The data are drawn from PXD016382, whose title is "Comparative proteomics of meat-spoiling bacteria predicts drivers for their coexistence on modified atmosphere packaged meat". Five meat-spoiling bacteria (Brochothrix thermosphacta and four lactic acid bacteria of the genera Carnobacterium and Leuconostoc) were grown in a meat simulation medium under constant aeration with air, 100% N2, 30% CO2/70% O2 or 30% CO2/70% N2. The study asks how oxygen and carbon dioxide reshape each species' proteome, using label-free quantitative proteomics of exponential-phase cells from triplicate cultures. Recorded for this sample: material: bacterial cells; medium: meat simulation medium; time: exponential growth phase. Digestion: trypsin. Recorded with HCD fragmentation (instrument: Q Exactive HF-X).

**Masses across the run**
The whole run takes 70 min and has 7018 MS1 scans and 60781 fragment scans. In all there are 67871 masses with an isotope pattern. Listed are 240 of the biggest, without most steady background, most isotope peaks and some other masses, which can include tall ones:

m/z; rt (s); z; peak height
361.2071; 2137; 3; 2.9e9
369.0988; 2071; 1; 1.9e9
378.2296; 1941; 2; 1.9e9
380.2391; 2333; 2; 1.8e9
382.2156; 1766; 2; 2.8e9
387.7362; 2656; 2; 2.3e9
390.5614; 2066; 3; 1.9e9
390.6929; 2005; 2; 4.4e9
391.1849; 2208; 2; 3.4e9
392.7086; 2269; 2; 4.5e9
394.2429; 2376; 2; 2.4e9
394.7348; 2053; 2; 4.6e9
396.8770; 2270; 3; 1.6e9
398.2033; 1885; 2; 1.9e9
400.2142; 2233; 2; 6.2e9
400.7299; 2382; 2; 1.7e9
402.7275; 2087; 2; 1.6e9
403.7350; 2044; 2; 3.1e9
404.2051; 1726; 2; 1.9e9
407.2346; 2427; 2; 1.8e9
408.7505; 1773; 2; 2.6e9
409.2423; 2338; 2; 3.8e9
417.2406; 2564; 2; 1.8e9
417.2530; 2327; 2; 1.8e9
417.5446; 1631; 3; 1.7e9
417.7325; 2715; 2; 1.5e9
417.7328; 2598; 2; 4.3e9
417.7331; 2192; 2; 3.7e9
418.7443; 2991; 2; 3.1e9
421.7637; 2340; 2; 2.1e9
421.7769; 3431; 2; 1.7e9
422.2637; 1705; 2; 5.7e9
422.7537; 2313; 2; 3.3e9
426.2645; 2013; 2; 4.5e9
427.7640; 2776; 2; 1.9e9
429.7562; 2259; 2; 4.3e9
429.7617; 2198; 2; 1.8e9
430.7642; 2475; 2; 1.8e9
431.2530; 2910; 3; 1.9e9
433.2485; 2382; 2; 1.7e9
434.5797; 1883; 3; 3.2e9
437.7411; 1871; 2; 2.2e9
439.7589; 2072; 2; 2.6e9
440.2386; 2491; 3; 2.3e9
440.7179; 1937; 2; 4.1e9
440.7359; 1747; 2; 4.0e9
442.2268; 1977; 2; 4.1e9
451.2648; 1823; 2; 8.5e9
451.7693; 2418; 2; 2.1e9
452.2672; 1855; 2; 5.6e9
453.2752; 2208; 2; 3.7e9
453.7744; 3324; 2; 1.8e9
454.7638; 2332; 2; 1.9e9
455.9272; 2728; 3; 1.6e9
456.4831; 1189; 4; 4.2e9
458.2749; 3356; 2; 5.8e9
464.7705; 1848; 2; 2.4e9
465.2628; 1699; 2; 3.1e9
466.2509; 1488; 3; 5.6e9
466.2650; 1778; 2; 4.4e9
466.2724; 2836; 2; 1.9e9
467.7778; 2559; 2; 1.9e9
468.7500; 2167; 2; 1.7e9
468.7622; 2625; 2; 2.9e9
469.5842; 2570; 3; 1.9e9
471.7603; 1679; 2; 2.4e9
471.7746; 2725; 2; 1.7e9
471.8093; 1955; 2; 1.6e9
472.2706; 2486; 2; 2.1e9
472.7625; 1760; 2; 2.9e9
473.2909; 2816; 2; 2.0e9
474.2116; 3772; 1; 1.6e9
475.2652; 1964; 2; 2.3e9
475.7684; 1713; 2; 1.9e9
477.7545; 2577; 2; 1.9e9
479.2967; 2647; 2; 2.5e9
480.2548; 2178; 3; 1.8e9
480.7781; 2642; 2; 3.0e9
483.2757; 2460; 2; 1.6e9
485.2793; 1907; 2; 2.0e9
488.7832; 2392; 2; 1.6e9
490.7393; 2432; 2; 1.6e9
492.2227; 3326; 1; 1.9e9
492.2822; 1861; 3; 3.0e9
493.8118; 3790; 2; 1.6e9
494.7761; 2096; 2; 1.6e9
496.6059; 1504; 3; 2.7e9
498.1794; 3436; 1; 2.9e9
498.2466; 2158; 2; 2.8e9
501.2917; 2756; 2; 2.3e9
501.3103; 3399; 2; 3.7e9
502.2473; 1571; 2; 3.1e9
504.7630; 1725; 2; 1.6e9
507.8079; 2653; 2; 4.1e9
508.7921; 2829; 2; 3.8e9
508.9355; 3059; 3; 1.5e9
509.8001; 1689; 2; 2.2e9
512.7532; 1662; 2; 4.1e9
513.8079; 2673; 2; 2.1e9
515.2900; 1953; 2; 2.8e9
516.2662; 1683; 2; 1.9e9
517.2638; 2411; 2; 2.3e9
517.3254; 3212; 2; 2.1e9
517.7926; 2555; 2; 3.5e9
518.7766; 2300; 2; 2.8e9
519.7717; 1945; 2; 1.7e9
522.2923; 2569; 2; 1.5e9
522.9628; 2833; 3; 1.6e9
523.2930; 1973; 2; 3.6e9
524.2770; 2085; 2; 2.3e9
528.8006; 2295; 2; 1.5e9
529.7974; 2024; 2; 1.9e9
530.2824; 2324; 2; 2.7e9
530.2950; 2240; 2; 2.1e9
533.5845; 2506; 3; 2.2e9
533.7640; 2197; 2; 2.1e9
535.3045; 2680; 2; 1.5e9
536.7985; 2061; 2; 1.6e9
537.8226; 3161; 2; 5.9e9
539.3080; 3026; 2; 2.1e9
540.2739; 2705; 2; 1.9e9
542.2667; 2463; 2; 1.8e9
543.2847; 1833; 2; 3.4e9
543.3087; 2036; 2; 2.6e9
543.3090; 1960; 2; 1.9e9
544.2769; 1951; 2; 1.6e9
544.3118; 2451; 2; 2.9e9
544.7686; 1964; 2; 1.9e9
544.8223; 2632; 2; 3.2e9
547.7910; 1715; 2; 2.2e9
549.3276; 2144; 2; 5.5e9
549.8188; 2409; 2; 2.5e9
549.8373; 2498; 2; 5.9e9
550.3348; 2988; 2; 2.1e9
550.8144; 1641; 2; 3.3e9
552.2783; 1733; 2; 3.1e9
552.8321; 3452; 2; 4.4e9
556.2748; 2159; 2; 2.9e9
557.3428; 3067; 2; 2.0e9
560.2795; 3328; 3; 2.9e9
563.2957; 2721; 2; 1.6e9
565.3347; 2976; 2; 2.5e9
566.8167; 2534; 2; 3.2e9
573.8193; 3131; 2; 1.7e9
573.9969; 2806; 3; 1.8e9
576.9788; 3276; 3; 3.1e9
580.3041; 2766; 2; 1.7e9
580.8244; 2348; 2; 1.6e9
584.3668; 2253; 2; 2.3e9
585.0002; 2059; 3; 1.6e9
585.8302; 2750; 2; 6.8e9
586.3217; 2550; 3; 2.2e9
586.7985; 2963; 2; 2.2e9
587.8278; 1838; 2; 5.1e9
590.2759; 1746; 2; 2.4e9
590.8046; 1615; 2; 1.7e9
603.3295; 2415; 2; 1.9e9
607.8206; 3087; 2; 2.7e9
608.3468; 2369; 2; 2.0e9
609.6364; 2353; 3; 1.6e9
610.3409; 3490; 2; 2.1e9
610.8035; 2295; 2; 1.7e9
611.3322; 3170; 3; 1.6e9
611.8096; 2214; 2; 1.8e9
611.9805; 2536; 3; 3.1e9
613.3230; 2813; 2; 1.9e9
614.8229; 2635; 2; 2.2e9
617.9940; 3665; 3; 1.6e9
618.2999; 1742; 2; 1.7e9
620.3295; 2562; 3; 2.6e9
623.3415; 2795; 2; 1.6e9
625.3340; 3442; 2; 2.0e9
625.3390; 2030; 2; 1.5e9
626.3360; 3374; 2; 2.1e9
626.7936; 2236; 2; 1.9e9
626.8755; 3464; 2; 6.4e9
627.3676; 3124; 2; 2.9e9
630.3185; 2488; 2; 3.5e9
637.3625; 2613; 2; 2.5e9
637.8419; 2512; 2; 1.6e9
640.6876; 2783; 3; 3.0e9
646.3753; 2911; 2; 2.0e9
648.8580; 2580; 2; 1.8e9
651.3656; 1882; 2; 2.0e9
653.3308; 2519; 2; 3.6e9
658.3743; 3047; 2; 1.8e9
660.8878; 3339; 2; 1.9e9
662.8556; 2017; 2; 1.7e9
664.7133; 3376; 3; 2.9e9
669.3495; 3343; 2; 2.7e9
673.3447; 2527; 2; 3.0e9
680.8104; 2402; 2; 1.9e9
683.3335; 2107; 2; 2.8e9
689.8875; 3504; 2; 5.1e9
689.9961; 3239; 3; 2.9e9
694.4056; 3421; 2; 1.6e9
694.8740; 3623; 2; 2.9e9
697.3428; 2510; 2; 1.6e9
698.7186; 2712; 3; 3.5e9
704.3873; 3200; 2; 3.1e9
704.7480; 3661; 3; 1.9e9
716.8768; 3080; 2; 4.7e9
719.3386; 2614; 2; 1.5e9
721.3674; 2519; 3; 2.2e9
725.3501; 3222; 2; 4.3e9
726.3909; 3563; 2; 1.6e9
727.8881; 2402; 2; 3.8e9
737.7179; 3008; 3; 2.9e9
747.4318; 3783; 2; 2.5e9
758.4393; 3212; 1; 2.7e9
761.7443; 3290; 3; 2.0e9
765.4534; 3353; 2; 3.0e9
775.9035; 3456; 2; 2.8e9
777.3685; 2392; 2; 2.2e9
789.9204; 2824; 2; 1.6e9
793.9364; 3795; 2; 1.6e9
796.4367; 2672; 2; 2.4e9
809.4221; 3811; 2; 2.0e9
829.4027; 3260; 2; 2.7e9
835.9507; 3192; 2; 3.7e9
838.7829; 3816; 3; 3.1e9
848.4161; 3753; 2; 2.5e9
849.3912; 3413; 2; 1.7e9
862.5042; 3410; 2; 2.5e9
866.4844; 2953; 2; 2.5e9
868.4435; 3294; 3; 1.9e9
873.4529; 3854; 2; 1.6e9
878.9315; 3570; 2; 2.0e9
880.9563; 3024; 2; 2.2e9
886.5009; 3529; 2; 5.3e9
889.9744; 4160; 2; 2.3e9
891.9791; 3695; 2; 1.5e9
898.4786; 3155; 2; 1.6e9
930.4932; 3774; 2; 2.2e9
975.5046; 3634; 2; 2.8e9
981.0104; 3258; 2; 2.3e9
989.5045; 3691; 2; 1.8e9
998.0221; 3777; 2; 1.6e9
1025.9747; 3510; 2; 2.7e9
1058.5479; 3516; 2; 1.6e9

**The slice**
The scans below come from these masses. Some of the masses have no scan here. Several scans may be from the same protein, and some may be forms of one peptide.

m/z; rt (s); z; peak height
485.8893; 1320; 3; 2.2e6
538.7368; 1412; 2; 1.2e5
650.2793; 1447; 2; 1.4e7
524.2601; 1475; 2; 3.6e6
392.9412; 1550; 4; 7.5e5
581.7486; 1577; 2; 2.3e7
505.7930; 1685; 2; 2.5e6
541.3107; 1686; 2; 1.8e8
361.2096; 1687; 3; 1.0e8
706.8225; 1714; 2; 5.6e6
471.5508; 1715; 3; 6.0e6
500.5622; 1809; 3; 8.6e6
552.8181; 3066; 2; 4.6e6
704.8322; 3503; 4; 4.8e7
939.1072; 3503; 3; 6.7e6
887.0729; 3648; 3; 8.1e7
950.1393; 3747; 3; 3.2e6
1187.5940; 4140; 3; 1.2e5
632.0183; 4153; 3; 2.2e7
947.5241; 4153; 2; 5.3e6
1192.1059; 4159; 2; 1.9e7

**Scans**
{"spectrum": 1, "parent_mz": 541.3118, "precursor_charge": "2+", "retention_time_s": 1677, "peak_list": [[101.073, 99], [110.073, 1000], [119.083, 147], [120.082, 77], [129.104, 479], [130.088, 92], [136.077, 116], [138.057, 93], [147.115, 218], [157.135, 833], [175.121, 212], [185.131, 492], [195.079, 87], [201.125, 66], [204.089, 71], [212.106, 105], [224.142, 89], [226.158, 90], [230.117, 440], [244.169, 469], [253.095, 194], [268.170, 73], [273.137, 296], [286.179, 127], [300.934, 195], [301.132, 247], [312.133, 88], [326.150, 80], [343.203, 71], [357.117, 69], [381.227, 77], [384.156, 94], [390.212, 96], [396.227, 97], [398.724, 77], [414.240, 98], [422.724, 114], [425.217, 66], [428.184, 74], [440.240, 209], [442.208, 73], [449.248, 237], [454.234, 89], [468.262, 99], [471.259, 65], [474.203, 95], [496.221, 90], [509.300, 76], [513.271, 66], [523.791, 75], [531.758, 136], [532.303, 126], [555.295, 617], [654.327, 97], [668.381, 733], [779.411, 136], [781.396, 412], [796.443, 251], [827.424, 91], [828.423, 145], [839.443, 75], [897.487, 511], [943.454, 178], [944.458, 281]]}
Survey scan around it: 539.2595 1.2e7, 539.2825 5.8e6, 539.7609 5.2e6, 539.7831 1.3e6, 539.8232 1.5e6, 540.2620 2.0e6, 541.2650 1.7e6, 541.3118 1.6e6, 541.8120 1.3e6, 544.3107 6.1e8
Proposed sequence: ALTQLSSHPK
Confidence: 0.99
Competing matches: none
Peak annotations: 101.073 is Imm-Q; 110.073 is Imm-H; 129.104 is y1-H2O; 130.088 is y1-NH3; 147.115 is y1; 157.135 is a2; 185.131 is b2; 201.125 is int. LS; 212.106 is int. TQ-H2O; 226.158 is y2-H2O; 230.117 is int. TQ; 244.169 is y2; 268.170 is b3-H2O; 286.179 is b3; 312.133 is int. SSH; 343.203 is int. LTQ; 381.227 is y3; 390.212 is y7-NH3++; 396.227 is b4-H2O; 398.724 is y7++; 414.240 is b4; 425.217 is int. LSSH; 440.240 is y8-H2O++; 449.248 is y8++; 468.262 is y4; 532.303 is p-H2O++; 555.295 is y5; 668.381 is y6; 779.411 is y7-NH3; 796.443 is y7; 897.487 is y8

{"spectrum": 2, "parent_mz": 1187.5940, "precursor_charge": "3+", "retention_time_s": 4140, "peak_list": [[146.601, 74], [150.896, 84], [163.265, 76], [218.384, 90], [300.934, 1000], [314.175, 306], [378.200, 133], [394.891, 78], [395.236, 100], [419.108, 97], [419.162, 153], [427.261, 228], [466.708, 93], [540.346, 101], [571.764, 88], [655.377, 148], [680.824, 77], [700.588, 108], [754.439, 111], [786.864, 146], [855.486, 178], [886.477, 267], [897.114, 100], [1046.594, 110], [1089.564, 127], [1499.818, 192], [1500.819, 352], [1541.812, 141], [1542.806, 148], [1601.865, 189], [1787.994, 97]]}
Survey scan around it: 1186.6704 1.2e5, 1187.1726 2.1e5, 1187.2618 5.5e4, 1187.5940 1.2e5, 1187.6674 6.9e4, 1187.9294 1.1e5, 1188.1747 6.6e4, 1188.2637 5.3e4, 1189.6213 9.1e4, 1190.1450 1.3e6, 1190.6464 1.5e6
Proposed sequence: no confident match

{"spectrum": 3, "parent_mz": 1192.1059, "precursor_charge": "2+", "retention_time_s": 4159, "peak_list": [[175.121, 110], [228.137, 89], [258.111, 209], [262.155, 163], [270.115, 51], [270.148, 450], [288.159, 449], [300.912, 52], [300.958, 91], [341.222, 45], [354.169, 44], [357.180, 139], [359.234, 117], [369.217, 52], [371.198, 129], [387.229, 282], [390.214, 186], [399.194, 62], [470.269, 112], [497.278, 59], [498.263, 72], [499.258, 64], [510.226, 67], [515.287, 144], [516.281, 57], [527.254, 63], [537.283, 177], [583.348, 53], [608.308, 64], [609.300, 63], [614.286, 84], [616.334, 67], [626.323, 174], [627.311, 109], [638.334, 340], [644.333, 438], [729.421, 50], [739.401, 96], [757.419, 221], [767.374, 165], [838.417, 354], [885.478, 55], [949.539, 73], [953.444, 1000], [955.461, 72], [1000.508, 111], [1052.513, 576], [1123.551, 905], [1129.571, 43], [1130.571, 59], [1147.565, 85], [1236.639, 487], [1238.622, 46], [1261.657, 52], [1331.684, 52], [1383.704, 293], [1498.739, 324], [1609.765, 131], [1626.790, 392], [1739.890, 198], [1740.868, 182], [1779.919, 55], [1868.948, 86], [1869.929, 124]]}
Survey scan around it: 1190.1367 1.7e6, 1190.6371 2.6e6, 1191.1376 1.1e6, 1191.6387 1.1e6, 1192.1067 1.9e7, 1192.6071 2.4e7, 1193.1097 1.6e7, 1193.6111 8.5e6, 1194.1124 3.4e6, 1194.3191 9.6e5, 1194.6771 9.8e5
Proposed sequence: SSLVQEIQDFLAVDAETFQSR
Confidence: 0.99
Competing matches: none
Peak annotations: 175.121 is y1; 228.137 is int. VQ; 258.111 is int. QE; 262.155 is y2; 270.148 is b3-H2O; 288.159 is b3; 341.222 is int. LVQ; 357.180 is int. VQE; 359.234 is a4; 369.217 is b4-H2O; 371.198 is int. QEI; 387.229 is b4; 390.214 is y3; 470.269 is int. LVQE; 497.278 is b5-H2O; 498.263 is b5-NH3; 499.258 is int. QEIQ; 515.287 is b5; 537.283 is y4; 616.334 is a6; 626.323 is b6-H2O; 627.311 is b6-NH3; 638.334 is y5; 644.333 is b6; 729.421 is a7; 739.401 is b7-H2O; 757.419 is b7; 767.374 is y6; 838.417 is y7; 885.478 is b8; 953.444 is y8; 1000.508 is b9; 1052.513 is y9; 1123.551 is y10; 1129.571 is b10-H2O; 1130.571 is b10-H2O isotope; 1147.565 is b10; 1236.639 is y11; 1383.704 is y12; 1498.739 is y13; 1609.765 is y14-NH3; 1626.790 is y14; 1739.890 is y15

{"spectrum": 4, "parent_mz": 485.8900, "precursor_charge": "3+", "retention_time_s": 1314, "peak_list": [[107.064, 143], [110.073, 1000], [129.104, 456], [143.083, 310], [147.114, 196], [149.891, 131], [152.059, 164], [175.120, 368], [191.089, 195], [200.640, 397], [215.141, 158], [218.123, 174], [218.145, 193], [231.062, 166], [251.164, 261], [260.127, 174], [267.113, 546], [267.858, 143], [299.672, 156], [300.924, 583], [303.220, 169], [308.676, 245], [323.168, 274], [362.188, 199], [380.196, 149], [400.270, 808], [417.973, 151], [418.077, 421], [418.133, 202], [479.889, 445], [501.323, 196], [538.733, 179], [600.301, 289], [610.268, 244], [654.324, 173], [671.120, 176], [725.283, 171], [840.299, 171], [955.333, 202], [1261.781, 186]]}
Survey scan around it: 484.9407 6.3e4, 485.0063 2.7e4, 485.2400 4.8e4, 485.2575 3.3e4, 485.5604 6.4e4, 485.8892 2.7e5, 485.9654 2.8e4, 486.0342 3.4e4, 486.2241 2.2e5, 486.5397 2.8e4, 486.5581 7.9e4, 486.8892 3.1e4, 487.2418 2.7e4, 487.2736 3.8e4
Proposed sequence: HEIDDDDDTPKR
Confidence: 0.99
Competing matches: none
Peak annotations: 110.073 is Imm-H; 175.120 is y1; 200.640 is y3++; 231.062 is int. DD; 251.164 is y4++; 267.113 is b2; 299.672 is y5-H2O++; 303.220 is y2; 308.676 is y5++; 362.188 is b3-H2O; 380.196 is b3; 400.270 is y3; 479.889 is p-H2O+++; 501.323 is y4; 538.733 is y9++; 725.283 is b6; 840.299 is b7; 955.333 is b8

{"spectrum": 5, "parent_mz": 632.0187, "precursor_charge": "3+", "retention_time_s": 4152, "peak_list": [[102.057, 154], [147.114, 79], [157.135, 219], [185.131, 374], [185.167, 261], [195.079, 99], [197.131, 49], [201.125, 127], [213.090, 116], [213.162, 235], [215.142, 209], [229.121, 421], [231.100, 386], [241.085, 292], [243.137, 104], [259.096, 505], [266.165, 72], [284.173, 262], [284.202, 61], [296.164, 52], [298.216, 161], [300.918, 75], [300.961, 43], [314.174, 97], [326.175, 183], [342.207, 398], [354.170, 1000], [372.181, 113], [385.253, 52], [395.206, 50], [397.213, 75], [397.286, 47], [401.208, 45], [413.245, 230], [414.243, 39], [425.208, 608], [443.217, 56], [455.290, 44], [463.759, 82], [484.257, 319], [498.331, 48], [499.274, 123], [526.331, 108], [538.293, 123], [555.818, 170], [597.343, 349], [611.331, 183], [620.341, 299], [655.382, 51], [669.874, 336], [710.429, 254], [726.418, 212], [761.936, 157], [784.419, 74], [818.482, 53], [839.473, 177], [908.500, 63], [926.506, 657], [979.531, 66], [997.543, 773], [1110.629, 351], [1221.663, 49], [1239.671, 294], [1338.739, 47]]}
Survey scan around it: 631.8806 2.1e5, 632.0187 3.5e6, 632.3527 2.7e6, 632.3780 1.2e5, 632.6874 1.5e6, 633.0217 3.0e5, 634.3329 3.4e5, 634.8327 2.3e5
Proposed sequence: EELALVEIASEILAEHK
Confidence: 0.99
Competing matches: none
Peak annotations: 102.057 is a1; 147.114 is y1; 157.135 is int. LA-CO; 185.131 is int. LA; 185.167 is int. LV-CO; 201.125 is int. VE-CO; 213.162 is int. LV; 215.142 is int. EL-CO; 229.121 is int. VE; 231.100 is a2; 241.085 is b2-H2O; 243.137 is int. EL; 259.096 is b2; 266.165 is y2-H2O; 284.173 is y2; 284.202 is int. ALV; 296.164 is int. ELA-H2O; 298.216 is int. LAL; 314.174 is int. ELA; 342.207 is int. LVE; 354.170 is b3-H2O; 372.181 is b3; 395.206 is y3-H2O; 397.286 is int. LALV; 401.208 is int. EIAS; 413.245 is int. ALVE; 425.208 is b4-H2O; 443.217 is b4; 455.290 is int. LVEI; 463.759 is y8++; 484.257 is y4; 499.274 is y9++; 538.293 is b5-H2O; 555.818 is y10++; 597.343 is y5; 611.331 is y11-H2O++; 620.341 is y11++; 669.874 is y12++; 710.429 is y6; 726.418 is y13++; 761.936 is y14++; 784.419 is b7; 818.482 is y15++; 839.473 is y7; 908.500 is y8-H2O; 926.506 is y8; 979.531 is y9-H2O; 997.543 is y9; 1110.629 is y10; 1221.663 is y11-H2O; 1239.671 is y11; 1338.739 is y12

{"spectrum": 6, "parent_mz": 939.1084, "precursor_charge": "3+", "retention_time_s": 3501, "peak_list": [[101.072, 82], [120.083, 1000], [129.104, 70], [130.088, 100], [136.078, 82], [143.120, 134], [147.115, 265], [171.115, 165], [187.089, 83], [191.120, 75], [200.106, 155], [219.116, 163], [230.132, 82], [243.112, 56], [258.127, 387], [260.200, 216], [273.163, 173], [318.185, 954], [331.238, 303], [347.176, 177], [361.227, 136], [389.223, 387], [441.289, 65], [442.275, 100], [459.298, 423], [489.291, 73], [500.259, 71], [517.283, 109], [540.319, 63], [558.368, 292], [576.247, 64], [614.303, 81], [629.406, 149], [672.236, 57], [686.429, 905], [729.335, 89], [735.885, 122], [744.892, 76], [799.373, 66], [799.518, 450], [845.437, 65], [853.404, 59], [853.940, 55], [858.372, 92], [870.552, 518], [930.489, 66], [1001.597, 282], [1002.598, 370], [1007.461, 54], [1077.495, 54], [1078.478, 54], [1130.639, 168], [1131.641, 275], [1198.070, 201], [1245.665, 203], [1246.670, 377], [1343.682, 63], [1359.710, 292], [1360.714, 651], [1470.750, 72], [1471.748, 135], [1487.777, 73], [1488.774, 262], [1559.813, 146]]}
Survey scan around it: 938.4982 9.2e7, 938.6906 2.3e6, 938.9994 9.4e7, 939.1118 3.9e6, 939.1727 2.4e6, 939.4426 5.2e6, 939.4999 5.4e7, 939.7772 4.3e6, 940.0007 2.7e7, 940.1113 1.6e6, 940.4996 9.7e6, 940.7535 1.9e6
Proposed sequence: AWYPVDAIDESIHEIDDDDDTPKR
Confidence: 0.60
Competing matches: another sequence or form [0.40]
Peak annotations: 136.078 is Imm-Y; 230.132 is a2; 258.127 is b2; 1198.070 is y21++

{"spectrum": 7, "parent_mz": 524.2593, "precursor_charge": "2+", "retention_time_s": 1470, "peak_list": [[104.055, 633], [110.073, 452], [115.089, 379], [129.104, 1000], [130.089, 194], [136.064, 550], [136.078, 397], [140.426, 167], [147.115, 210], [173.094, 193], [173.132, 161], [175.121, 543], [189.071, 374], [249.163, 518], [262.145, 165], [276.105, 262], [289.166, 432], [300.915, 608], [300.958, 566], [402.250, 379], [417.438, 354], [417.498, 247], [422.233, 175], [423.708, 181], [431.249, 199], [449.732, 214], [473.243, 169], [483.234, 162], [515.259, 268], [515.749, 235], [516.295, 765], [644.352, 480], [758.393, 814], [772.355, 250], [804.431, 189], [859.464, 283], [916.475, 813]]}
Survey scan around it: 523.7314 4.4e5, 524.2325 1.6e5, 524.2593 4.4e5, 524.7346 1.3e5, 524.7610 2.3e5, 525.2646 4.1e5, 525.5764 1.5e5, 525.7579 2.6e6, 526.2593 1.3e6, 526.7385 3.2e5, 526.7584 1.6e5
Proposed sequence: MGTNQNLNR
Confidence: 0.99
Competing matches: none
Peak annotations: 104.055 is Imm-M; 175.121 is y1; 189.071 is b2; 289.166 is y2; 402.250 is y3; 449.732 is y8-H2O++; 515.259 is p-H2O++; 515.749 is p-NH3++; 516.295 is y4; 644.352 is y5; 758.393 is y6; 916.475 is y8

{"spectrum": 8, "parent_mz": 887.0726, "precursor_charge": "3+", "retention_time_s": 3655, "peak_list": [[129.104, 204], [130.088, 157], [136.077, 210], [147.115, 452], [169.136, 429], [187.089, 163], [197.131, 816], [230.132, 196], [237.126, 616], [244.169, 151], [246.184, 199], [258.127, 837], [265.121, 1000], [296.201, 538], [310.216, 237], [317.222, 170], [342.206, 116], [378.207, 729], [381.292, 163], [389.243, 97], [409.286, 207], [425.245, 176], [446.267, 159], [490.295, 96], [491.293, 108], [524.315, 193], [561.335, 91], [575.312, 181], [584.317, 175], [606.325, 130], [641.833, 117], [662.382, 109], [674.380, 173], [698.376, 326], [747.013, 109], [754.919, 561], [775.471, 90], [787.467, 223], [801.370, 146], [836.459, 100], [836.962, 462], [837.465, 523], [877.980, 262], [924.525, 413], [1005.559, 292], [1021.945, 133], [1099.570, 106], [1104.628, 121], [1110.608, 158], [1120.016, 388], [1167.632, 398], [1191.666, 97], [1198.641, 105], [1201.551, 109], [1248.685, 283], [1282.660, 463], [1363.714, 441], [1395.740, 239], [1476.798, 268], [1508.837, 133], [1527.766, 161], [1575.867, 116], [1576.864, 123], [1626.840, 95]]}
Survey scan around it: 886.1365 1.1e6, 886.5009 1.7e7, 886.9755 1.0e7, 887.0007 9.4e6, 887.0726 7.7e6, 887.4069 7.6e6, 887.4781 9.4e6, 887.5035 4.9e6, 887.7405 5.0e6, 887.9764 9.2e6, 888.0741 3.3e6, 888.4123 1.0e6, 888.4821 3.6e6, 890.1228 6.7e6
Proposed sequence: AWYPVDAIDESIHEIDDDDDTPK
Confidence: 0.60
Competing matches: another sequence or form [0.40]
Peak annotations: 129.104 is y1-H2O; 130.088 is y1-NH3; 136.077 is Imm-Y; 147.115 is y1; 230.132 is a2; 244.169 is y2; 258.127 is b2; 747.013 is y20+++; 801.370 is y21+++; 1021.945 is y18++; 1120.016 is y20++; 1201.551 is y21++
Likely also present: TYLLDGWHLVEEAVK [z=2] - 246.184 is y2; 265.121 is b2; 317.222 is y3; 378.207 is b3; 446.267 is y4; 491.293 is b4; 575.312 is y5; 606.325 is b5; 674.380 is y6; 787.467 is y7; 924.525 is y8; 1099.570 is b9; 1110.608 is y9; 1167.632 is y10; 1198.641 is b10; 1282.660 is y11; 1395.740 is y12; 1508.837 is y13; 1527.766 is b13; 1626.840 is b14

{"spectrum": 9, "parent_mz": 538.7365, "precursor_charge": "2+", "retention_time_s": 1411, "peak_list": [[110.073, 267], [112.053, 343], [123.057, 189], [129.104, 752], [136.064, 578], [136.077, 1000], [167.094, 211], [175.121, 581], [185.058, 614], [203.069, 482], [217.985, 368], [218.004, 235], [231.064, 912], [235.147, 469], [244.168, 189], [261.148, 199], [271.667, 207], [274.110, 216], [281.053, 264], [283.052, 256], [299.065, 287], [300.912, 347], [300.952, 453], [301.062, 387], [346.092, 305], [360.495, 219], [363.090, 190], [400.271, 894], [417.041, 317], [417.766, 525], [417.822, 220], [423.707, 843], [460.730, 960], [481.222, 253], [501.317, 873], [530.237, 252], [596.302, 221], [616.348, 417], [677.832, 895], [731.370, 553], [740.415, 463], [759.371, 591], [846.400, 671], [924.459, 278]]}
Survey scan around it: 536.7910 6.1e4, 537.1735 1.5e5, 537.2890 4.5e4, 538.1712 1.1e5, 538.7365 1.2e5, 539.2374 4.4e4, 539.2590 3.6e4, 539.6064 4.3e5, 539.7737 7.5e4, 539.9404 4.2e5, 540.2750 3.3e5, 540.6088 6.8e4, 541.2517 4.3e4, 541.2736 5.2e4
Against scan 4, this peptide measures about 379.19 Da lighter. Recurring here: that scan's y1, y3 and y4. Moved by the same mass: scan 4's b6 to 346.092 (b3 here).
Proposed sequence: DDDDDTPKR
Confidence: 0.99
Competing matches: none
Peak annotations: 175.121 is y1; 203.069 is a2; 231.064 is b2; 346.092 is b3; 400.271 is y3; 423.707 is y7++; 481.222 is y8++; 501.317 is y4; 616.348 is y5; 731.370 is y6; 846.400 is y7

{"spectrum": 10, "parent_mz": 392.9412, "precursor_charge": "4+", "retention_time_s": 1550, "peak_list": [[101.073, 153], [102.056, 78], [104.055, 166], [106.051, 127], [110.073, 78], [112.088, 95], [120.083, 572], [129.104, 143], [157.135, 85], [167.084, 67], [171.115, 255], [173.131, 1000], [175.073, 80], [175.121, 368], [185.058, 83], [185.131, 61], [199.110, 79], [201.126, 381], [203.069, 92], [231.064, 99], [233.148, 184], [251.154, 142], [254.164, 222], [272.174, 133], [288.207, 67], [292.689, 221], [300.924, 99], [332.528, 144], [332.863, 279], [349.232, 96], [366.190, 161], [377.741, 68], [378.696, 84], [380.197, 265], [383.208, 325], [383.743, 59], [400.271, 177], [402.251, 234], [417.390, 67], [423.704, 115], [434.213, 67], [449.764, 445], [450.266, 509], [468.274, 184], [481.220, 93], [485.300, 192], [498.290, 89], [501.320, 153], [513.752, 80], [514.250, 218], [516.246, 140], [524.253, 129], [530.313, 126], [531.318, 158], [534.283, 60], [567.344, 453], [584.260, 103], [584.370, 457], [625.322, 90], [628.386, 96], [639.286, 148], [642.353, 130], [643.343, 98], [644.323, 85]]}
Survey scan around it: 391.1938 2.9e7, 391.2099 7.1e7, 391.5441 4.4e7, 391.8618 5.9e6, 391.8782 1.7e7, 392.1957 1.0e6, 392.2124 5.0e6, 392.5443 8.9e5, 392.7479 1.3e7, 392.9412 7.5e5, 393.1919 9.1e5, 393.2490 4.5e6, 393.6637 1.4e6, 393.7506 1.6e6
Compared with scan 4, the neutral mass is about 113.09 Da heavier. The peaks in common include that scan's y1, y3 and y4. Moved by the same mass: scan 4's b2 to 380.197 (b3 here).
Proposed sequence: IHEIDDDDDTPKR
Confidence: 0.90
Competing matches: none
Peak annotations: 102.056 is Imm-E; 110.073 is Imm-H; 112.088 is Imm-R-NH3; 175.121 is y1; 251.154 is b2; 366.190 is y6++; 380.197 is b3; 400.271 is y3; 423.704 is y7++; 481.220 is y8++; 501.320 is y4

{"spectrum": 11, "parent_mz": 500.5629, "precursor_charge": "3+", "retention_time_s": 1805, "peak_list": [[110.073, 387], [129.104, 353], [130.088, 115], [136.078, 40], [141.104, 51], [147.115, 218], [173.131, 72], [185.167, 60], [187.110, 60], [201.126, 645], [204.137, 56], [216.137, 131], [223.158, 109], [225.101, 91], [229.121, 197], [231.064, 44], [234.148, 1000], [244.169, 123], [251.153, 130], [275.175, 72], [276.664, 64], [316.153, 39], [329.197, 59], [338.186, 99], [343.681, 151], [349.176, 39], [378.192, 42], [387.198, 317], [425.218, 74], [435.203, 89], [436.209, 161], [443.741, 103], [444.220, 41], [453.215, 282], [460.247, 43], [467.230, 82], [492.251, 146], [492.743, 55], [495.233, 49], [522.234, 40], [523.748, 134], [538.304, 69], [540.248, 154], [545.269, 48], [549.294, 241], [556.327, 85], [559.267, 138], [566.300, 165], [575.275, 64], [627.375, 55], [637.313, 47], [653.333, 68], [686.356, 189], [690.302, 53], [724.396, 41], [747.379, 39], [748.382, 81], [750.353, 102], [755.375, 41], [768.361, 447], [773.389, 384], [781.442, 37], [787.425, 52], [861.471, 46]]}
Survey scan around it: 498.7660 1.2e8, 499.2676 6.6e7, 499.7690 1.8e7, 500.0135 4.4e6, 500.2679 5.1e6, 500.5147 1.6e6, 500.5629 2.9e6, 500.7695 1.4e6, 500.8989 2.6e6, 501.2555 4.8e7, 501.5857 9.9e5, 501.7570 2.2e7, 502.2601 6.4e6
Proposed sequence: SIHEIDDDDDTPK
Confidence: 0.99
Competing matches: none
Peak annotations: 110.073 is Imm-H; 129.104 is y1-H2O; 130.088 is y1-NH3; 147.115 is y1; 173.131 is a2; 201.126 is b2; 244.169 is y2; 338.186 is b3; 460.247 is y4; 467.230 is b4; 575.275 is y5; 690.302 is y6

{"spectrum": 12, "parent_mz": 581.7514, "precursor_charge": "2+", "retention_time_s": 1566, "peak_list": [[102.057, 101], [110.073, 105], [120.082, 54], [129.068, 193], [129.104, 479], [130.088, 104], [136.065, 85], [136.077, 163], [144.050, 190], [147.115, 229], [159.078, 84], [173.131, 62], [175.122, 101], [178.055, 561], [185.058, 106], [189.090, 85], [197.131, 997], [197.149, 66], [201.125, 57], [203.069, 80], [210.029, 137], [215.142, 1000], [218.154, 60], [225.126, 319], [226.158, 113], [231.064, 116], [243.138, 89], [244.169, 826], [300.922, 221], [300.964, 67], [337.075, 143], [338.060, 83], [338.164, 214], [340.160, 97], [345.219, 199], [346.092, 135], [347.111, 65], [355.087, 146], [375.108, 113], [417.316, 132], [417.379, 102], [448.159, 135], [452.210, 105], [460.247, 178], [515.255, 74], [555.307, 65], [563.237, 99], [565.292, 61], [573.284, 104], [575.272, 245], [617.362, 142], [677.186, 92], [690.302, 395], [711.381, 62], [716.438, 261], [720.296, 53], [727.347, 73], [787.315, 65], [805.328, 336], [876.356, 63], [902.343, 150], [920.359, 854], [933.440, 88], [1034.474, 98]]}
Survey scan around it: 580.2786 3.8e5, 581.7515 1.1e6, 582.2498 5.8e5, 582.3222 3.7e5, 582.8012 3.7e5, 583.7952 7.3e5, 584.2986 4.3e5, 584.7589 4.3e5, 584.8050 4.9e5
Compared with scan 11, this peptide measures about 337.18 Da lighter. The peaks in common include scan 11's y1, y2, y4, y5 and y6.
Proposed sequence: EIDDDDDTPK
Confidence: 0.99
Competing matches: none
Peak annotations: 102.057 is a1; 129.104 is y1-H2O; 130.088 is y1-NH3; 147.115 is y1; 203.069 is int. DD-CO; 215.142 is a2; 225.126 is b2-H2O; 226.158 is y2-H2O; 231.064 is int. DD; 243.138 is b2; 244.169 is y2; 340.160 is b3-H2O; 345.219 is y3; 346.092 is int. DDD; 460.247 is y4; 575.272 is y5; 690.302 is y6; 787.315 is y7-H2O; 805.328 is y7; 902.343 is y8-H2O; 920.359 is y8

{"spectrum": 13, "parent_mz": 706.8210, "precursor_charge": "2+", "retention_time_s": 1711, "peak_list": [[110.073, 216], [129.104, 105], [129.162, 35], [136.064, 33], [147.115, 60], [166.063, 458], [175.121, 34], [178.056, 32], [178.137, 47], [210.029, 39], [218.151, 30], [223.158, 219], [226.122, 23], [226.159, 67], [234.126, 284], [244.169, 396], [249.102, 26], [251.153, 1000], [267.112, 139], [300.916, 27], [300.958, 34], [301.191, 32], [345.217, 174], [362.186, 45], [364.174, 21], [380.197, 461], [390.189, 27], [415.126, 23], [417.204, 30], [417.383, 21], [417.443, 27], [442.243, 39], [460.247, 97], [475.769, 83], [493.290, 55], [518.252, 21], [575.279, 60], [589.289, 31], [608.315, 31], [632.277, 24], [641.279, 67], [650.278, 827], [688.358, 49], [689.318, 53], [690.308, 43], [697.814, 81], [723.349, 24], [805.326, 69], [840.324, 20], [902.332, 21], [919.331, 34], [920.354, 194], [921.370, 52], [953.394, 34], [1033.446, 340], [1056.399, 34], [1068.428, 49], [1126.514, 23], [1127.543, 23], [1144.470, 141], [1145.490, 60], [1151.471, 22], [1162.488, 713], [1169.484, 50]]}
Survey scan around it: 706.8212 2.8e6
Relative to scan 11, this peptide measures about 87.04 Da lighter. Shared peaks include that scan's y1, y2, y4, y5 and y6. Shifted by that mass: that scan's b3 to 251.153 (b2 here), b4 to 380.197 (b3 here).
Proposed sequence: IHEIDDDDDTPK
Confidence: 0.99
Competing matches: none
Peak annotations: 110.073 is Imm-H; 129.104 is y1-H2O; 147.115 is y1; 223.158 is a2; 226.159 is y2-H2O; 244.169 is y2; 249.102 is int. HE-H2O; 251.153 is b2; 267.112 is int. HE; 345.217 is y3; 362.186 is b3-H2O; 380.197 is b3; 460.247 is y4; 493.290 is b4; 575.279 is y5; 608.315 is b5; 641.279 is y11-H2O++; 650.278 is y11++; 690.308 is y6; 697.814 is p-H2O++; 805.326 is y7; 920.354 is y8; 953.394 is b8; 1033.446 is y9; 1068.428 is b9; 1144.470 is y10-H2O; 1151.471 is b10-H2O; 1162.488 is y10; 1169.484 is b10

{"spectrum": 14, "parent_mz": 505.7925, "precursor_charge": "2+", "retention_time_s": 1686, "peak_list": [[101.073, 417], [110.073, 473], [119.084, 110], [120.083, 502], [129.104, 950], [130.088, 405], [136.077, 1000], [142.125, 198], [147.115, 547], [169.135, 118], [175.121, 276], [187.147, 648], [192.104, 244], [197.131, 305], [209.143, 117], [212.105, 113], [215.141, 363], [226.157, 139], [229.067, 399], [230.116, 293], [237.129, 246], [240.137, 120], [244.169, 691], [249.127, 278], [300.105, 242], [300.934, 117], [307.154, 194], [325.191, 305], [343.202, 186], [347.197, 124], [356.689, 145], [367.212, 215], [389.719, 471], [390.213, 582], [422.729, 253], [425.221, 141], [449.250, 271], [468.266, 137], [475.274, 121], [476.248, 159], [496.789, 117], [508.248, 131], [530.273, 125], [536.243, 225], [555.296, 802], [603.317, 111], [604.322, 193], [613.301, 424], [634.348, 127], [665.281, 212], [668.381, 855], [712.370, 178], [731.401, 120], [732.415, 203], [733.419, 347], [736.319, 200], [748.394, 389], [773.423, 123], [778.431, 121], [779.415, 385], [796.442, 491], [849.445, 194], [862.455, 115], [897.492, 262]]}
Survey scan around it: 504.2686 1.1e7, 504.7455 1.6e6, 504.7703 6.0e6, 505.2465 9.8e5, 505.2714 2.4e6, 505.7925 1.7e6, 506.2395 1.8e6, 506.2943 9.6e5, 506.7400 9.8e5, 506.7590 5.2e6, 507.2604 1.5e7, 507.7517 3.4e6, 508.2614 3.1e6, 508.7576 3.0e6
Against scan 1, this peptide measures about 71.04 Da lighter. The two peak together, so the shorter may have broken off the longer in the ion source. Recurring here: scan 1's y1, y2, y4, y5, y6, y7, y8 and y8++. Shifted by that mass: that scan's b3 to 215.141 (b2 here), b4 to 343.202 (b3 here).
Proposed sequence: LTQLSSHPK
Confidence: 0.99
Competing matches: none
Peak annotations: 101.073 is Imm-Q; 110.073 is Imm-H; 129.104 is y1-H2O; 130.088 is y1-NH3; 147.115 is y1; 187.147 is a2; 197.131 is b2-H2O; 212.105 is int. TQ-H2O; 215.141 is b2; 226.157 is y2-H2O; 230.116 is int. TQ; 244.169 is y2; 325.191 is b3-H2O; 343.202 is b3; 389.719 is y7-H2O++; 390.213 is y7-NH3++; 425.221 is int. LSSH; 449.250 is y8++; 468.266 is y4; 496.789 is p-H2O++; 555.296 is y5; 668.381 is y6; 778.431 is y7-H2O; 779.415 is y7-NH3; 796.442 is y7; 897.492 is y8

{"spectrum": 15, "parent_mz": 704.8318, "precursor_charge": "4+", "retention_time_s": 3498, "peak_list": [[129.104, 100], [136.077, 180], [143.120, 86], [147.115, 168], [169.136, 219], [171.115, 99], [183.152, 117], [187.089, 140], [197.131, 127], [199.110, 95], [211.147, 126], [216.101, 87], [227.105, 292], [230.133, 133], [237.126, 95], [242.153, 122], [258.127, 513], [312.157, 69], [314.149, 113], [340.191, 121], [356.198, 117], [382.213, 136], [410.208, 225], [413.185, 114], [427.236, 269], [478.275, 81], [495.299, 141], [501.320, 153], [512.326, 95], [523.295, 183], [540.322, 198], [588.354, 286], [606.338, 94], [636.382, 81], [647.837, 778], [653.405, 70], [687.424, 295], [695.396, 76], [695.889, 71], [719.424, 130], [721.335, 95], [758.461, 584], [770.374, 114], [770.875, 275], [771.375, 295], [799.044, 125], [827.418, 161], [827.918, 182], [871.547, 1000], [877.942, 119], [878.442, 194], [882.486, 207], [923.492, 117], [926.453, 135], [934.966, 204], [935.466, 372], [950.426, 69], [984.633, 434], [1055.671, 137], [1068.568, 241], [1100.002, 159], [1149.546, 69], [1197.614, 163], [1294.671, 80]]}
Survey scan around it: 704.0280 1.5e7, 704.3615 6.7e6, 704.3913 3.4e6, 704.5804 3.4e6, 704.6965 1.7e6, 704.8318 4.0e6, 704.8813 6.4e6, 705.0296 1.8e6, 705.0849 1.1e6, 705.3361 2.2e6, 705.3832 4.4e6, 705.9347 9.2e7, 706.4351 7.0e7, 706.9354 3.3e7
Proposed sequence: AWYPVDAIDESIHEIDDDDDTPKR via the M+1 peak
Confidence: 0.55
Competing matches: another sequence or form [0.45]
Peak annotations: 136.077 is Imm-Y; 230.133 is a2; 258.127 is b2; 501.320 is y4; 799.044 is y21+++; 950.426 is y16++; 1100.002 is y19++; 1149.546 is y20++

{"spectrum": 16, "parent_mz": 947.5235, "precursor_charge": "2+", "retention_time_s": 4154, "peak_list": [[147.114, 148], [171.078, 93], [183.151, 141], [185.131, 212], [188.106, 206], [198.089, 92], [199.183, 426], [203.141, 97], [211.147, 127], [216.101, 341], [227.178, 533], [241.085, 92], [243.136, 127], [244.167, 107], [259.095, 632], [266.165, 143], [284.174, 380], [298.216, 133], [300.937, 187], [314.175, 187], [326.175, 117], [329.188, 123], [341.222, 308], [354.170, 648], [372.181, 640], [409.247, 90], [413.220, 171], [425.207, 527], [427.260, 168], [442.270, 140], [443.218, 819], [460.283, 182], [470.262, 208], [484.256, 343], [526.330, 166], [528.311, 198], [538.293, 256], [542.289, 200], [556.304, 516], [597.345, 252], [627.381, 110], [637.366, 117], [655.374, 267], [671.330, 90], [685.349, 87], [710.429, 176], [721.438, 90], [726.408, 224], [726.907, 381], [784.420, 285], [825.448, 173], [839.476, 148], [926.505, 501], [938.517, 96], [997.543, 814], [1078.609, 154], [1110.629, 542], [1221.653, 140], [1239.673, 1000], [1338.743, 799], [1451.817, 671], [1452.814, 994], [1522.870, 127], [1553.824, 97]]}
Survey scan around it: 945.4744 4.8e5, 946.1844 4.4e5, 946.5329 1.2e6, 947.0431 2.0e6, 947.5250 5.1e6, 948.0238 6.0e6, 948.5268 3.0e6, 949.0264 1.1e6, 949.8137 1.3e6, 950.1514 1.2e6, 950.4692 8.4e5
The same neutral mass as scan 5, at another charge and at about the same time. The peaks in common include scan 5's y6, y7, y8, y9, y10, y11, y12 and y13++.
Proposed sequence: EELALVEIASEILAEHK
Confidence: 0.99
Competing matches: none
Peak annotations: 147.114 is y1; 185.131 is int. LA; 199.183 is int. IL-CO; 227.178 is int. IL; 241.085 is b2-H2O; 243.136 is int. EL; 259.095 is b2; 266.165 is y2-H2O; 284.174 is y2; 298.216 is int. LAL; 314.175 is int. ELA; 354.170 is b3-H2O; 372.181 is b3; 413.220 is y3; 425.207 is b4-H2O; 427.260 is int. ELAL; 443.218 is b4; 484.256 is y4; 528.311 is a5; 538.293 is b5-H2O; 556.304 is b5; 597.345 is y5; 627.381 is a6; 637.366 is b6-H2O; 655.374 is b6; 710.429 is y6; 726.408 is y13++; 726.907 is y13++ isotope; 784.420 is b7; 839.476 is y7; 926.505 is y8; 938.517 is p-H2O++; 997.543 is y9; 1110.629 is y10; 1221.653 is y11-H2O; 1239.673 is y11; 1338.743 is y12; 1451.817 is y13; 1452.814 is y13 isotope; 1522.870 is y14

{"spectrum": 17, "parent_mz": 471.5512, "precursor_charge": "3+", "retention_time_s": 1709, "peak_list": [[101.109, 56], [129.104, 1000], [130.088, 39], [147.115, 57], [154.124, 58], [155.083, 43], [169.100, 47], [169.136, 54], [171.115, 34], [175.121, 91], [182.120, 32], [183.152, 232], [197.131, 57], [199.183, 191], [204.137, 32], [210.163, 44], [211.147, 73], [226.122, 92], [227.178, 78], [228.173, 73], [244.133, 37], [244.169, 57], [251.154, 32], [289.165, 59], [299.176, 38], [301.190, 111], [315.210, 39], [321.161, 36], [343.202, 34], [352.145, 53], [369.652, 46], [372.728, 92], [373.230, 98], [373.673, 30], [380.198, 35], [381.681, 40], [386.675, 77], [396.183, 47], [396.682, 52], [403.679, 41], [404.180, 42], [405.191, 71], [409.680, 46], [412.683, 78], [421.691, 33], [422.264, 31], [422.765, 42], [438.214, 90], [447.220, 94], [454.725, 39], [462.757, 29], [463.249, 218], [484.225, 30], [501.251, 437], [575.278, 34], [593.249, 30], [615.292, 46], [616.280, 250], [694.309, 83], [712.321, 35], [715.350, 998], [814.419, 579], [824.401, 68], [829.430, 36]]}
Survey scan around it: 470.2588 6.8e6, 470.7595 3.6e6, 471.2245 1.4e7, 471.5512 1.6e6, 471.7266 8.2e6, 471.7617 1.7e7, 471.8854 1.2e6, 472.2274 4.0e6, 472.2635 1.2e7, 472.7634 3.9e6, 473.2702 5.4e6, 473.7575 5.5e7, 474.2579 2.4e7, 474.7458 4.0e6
Same neutral mass as scan 13, in a different charge state and at about the same time. Shared peaks include scan 13's b2, b3, y1, y2 and y5.
Proposed sequence: IHEIDDDDDTPK
Confidence: 0.60
Competing matches: another sequence or form [0.40]
Peak annotations: 101.109 is Imm-K; 129.104 is y1-H2O; 130.088 is y1-NH3; 147.115 is y1; 244.169 is y2; 251.154 is b2; 380.198 is b3; 575.278 is y5

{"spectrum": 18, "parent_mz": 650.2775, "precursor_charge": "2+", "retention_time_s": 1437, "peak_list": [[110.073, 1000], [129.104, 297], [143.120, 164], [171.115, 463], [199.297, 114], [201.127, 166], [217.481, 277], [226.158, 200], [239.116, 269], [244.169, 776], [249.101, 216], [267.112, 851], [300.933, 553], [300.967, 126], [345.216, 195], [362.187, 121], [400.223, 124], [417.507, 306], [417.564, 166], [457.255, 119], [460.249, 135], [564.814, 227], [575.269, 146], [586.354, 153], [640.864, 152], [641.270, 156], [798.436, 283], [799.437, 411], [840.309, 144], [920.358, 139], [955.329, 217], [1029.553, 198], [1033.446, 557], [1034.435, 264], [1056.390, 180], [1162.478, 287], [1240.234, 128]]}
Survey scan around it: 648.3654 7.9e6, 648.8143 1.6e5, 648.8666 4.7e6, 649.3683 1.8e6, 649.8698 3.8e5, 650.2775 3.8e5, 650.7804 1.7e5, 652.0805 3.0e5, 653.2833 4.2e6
Against scan 13, this peptide measures about 113.09 Da lighter. Recurring here: scan 13's y2, y3, y4, y5, y8, y9 and y10. Moved by the same mass: that scan's b3 to 267.112 (b2 here), b8 to 840.309 (b7 here), b9 to 955.329 (b8 here), b10 to 1056.390 (b9 here).
Proposed sequence: HEIDDDDDTPK
Confidence: 0.99
Competing matches: none
Peak annotations: 110.073 is Imm-H; 129.104 is y1-H2O; 226.158 is y2-H2O; 239.116 is a2; 244.169 is y2; 249.101 is b2-H2O; 267.112 is b2; 345.216 is y3; 362.187 is b3-H2O; 460.249 is y4; 575.269 is y5; 641.270 is p-H2O++; 840.309 is b7; 920.358 is y8; 955.329 is b8; 1033.446 is y9; 1056.390 is b9; 1162.478 is y10

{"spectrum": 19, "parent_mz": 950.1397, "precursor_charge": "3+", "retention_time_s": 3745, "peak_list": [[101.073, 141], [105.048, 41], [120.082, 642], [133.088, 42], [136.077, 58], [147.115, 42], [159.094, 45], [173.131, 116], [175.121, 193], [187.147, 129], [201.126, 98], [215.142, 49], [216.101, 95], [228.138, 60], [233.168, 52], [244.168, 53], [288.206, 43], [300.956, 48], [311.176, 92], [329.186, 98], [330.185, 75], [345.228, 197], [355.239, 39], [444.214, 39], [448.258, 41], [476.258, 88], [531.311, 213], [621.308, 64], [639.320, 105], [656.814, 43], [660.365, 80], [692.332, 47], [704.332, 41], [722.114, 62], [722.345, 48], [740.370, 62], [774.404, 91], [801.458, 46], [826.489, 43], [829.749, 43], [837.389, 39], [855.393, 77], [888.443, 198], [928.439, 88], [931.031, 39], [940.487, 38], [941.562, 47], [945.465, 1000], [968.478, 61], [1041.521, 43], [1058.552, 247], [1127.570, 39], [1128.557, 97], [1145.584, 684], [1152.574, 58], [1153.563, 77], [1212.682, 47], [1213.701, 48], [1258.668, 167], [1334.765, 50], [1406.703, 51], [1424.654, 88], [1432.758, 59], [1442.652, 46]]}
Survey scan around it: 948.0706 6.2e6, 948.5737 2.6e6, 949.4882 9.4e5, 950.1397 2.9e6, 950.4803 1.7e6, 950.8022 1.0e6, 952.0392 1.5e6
Proposed sequence: LSQFYTDLNTDGSFISLGNNEWGLR via the M+1 peak
Confidence: 0.99
Competing matches: none
Peak annotations: 101.073 is Imm-Q; 120.082 is Imm-F; 136.077 is Imm-Y; 159.094 is Imm-W; 173.131 is a2; 175.121 is y1; 201.126 is b2; 216.101 is int. SQ; 228.138 is int. LN; 288.206 is y2; 311.176 is b3-H2O; 329.186 is b3; 345.228 is y3; 444.214 is int. TDLN; 448.258 is a4; 476.258 is b4; 531.311 is y4; 621.308 is b5-H2O; 639.320 is b5; 740.370 is b6; 774.404 is y6; 837.389 is b7-H2O; 855.393 is b7; 888.443 is y7; 928.439 is y8-NH3; 940.487 is a8; 945.465 is y8; 968.478 is b8; 1041.521 is y9-NH3; 1058.552 is y9; 1127.570 is y10-H2O; 1128.557 is y10-NH3; 1145.584 is y10; 1258.668 is y11; 1424.654 is b13-H2O; 1442.652 is b13

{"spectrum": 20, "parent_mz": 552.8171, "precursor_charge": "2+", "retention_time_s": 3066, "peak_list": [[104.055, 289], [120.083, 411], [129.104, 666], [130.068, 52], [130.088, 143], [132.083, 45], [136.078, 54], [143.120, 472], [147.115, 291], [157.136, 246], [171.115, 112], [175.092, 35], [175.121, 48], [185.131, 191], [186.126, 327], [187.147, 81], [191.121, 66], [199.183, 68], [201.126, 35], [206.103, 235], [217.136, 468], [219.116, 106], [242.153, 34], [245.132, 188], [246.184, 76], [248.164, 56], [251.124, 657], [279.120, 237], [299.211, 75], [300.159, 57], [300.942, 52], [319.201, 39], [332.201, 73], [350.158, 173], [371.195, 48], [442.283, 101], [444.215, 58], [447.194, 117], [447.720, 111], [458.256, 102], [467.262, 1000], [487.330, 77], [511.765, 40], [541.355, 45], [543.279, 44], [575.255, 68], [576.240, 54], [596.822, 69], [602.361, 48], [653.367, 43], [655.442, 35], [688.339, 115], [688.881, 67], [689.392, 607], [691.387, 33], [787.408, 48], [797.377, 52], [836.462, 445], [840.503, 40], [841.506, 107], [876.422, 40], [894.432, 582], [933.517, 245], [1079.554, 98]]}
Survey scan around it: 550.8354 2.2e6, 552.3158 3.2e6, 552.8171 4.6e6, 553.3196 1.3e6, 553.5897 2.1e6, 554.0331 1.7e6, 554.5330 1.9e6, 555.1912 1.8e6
Proposed sequence: GLPFSDQLVK via the M+1 peak
Confidence: 0.99
Competing matches: none
Peak annotations: 120.083 is Imm-F; 129.104 is y1-H2O; 130.088 is y1-NH3; 143.120 is a2; 147.115 is y1; 171.115 is b2; 246.184 is y2; 444.215 is int. SDQL; 447.194 is int. PFSD; 458.256 is y8-H2O++; 467.262 is y8++; 487.330 is y4; 575.255 is int. PFSDQ; 602.361 is y5; 688.339 is int. PFSDQL; 689.392 is y6; 836.462 is y7; 933.517 is y8

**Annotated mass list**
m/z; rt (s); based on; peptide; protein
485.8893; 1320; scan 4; HEIDDDDDTPKR; rpoE
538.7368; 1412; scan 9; DDDDDTPKR; rpoE
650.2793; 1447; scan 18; HEIDDDDDTPK; rpoE
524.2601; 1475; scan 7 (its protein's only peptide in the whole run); MGTNQNLNR; Amino acid permease (A0AB35G130) (rests on one peptide)
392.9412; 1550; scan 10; IHEIDDDDDTPKR; rpoE
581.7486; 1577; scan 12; EIDDDDDTPK; rpoE
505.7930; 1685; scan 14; LTQLSSHPK; rpoE
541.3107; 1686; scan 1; ALTQLSSHPK; rpoE
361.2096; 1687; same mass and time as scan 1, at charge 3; ALTQLSSHPK; rpoE
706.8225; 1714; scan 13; IHEIDDDDDTPK; rpoE
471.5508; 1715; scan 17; IHEIDDDDDTPK (uncertain); rpoE, if the peptide is right
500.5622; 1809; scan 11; SIHEIDDDDDTPK; rpoE
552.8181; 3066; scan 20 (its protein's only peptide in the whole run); GLPFSDQLVK via the M+1 peak; Amino acid permease (A0AB35G130) (rests on one peptide)
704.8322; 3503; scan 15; AWYPVDAIDESIHEIDDDDDTPKR via the M+1 peak (uncertain); rpoE, if the peptide is right
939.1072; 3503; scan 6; AWYPVDAIDESIHEIDDDDDTPKR (uncertain); rpoE, if the peptide is right
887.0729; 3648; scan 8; AWYPVDAIDESIHEIDDDDDTPK (uncertain); rpoE, if the peptide is right
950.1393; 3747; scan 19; LSQFYTDLNTDGSFISLGNNEWGLR via the M+1 peak; rpoE
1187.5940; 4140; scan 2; no label; -
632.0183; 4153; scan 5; EELALVEIASEILAEHK; rpoE
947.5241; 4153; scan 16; EELALVEIASEILAEHK; rpoE
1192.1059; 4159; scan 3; SSLVQEIQDFLAVDAETFQSR; rpoE

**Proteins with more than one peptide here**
- Scans 1, 3, 4, 5, 9, 10, 11, 12, 13, 14, 16, 18 and 19: 12 peptides of Probable DNA-directed RNA polymerase subunit delta (rpoE, A0AB35G128). These scans cover residues 2-28, 34-79 and 90-103 of its 193 residues. Scans 6, 8, 15 and 17 may belong here too.
- Scans 7 and 20: 2 peptides of Amino acid permease (KII88_09165, A0AB35G130). These scans cover residues 1-9 and 315-324 of its 440 residues.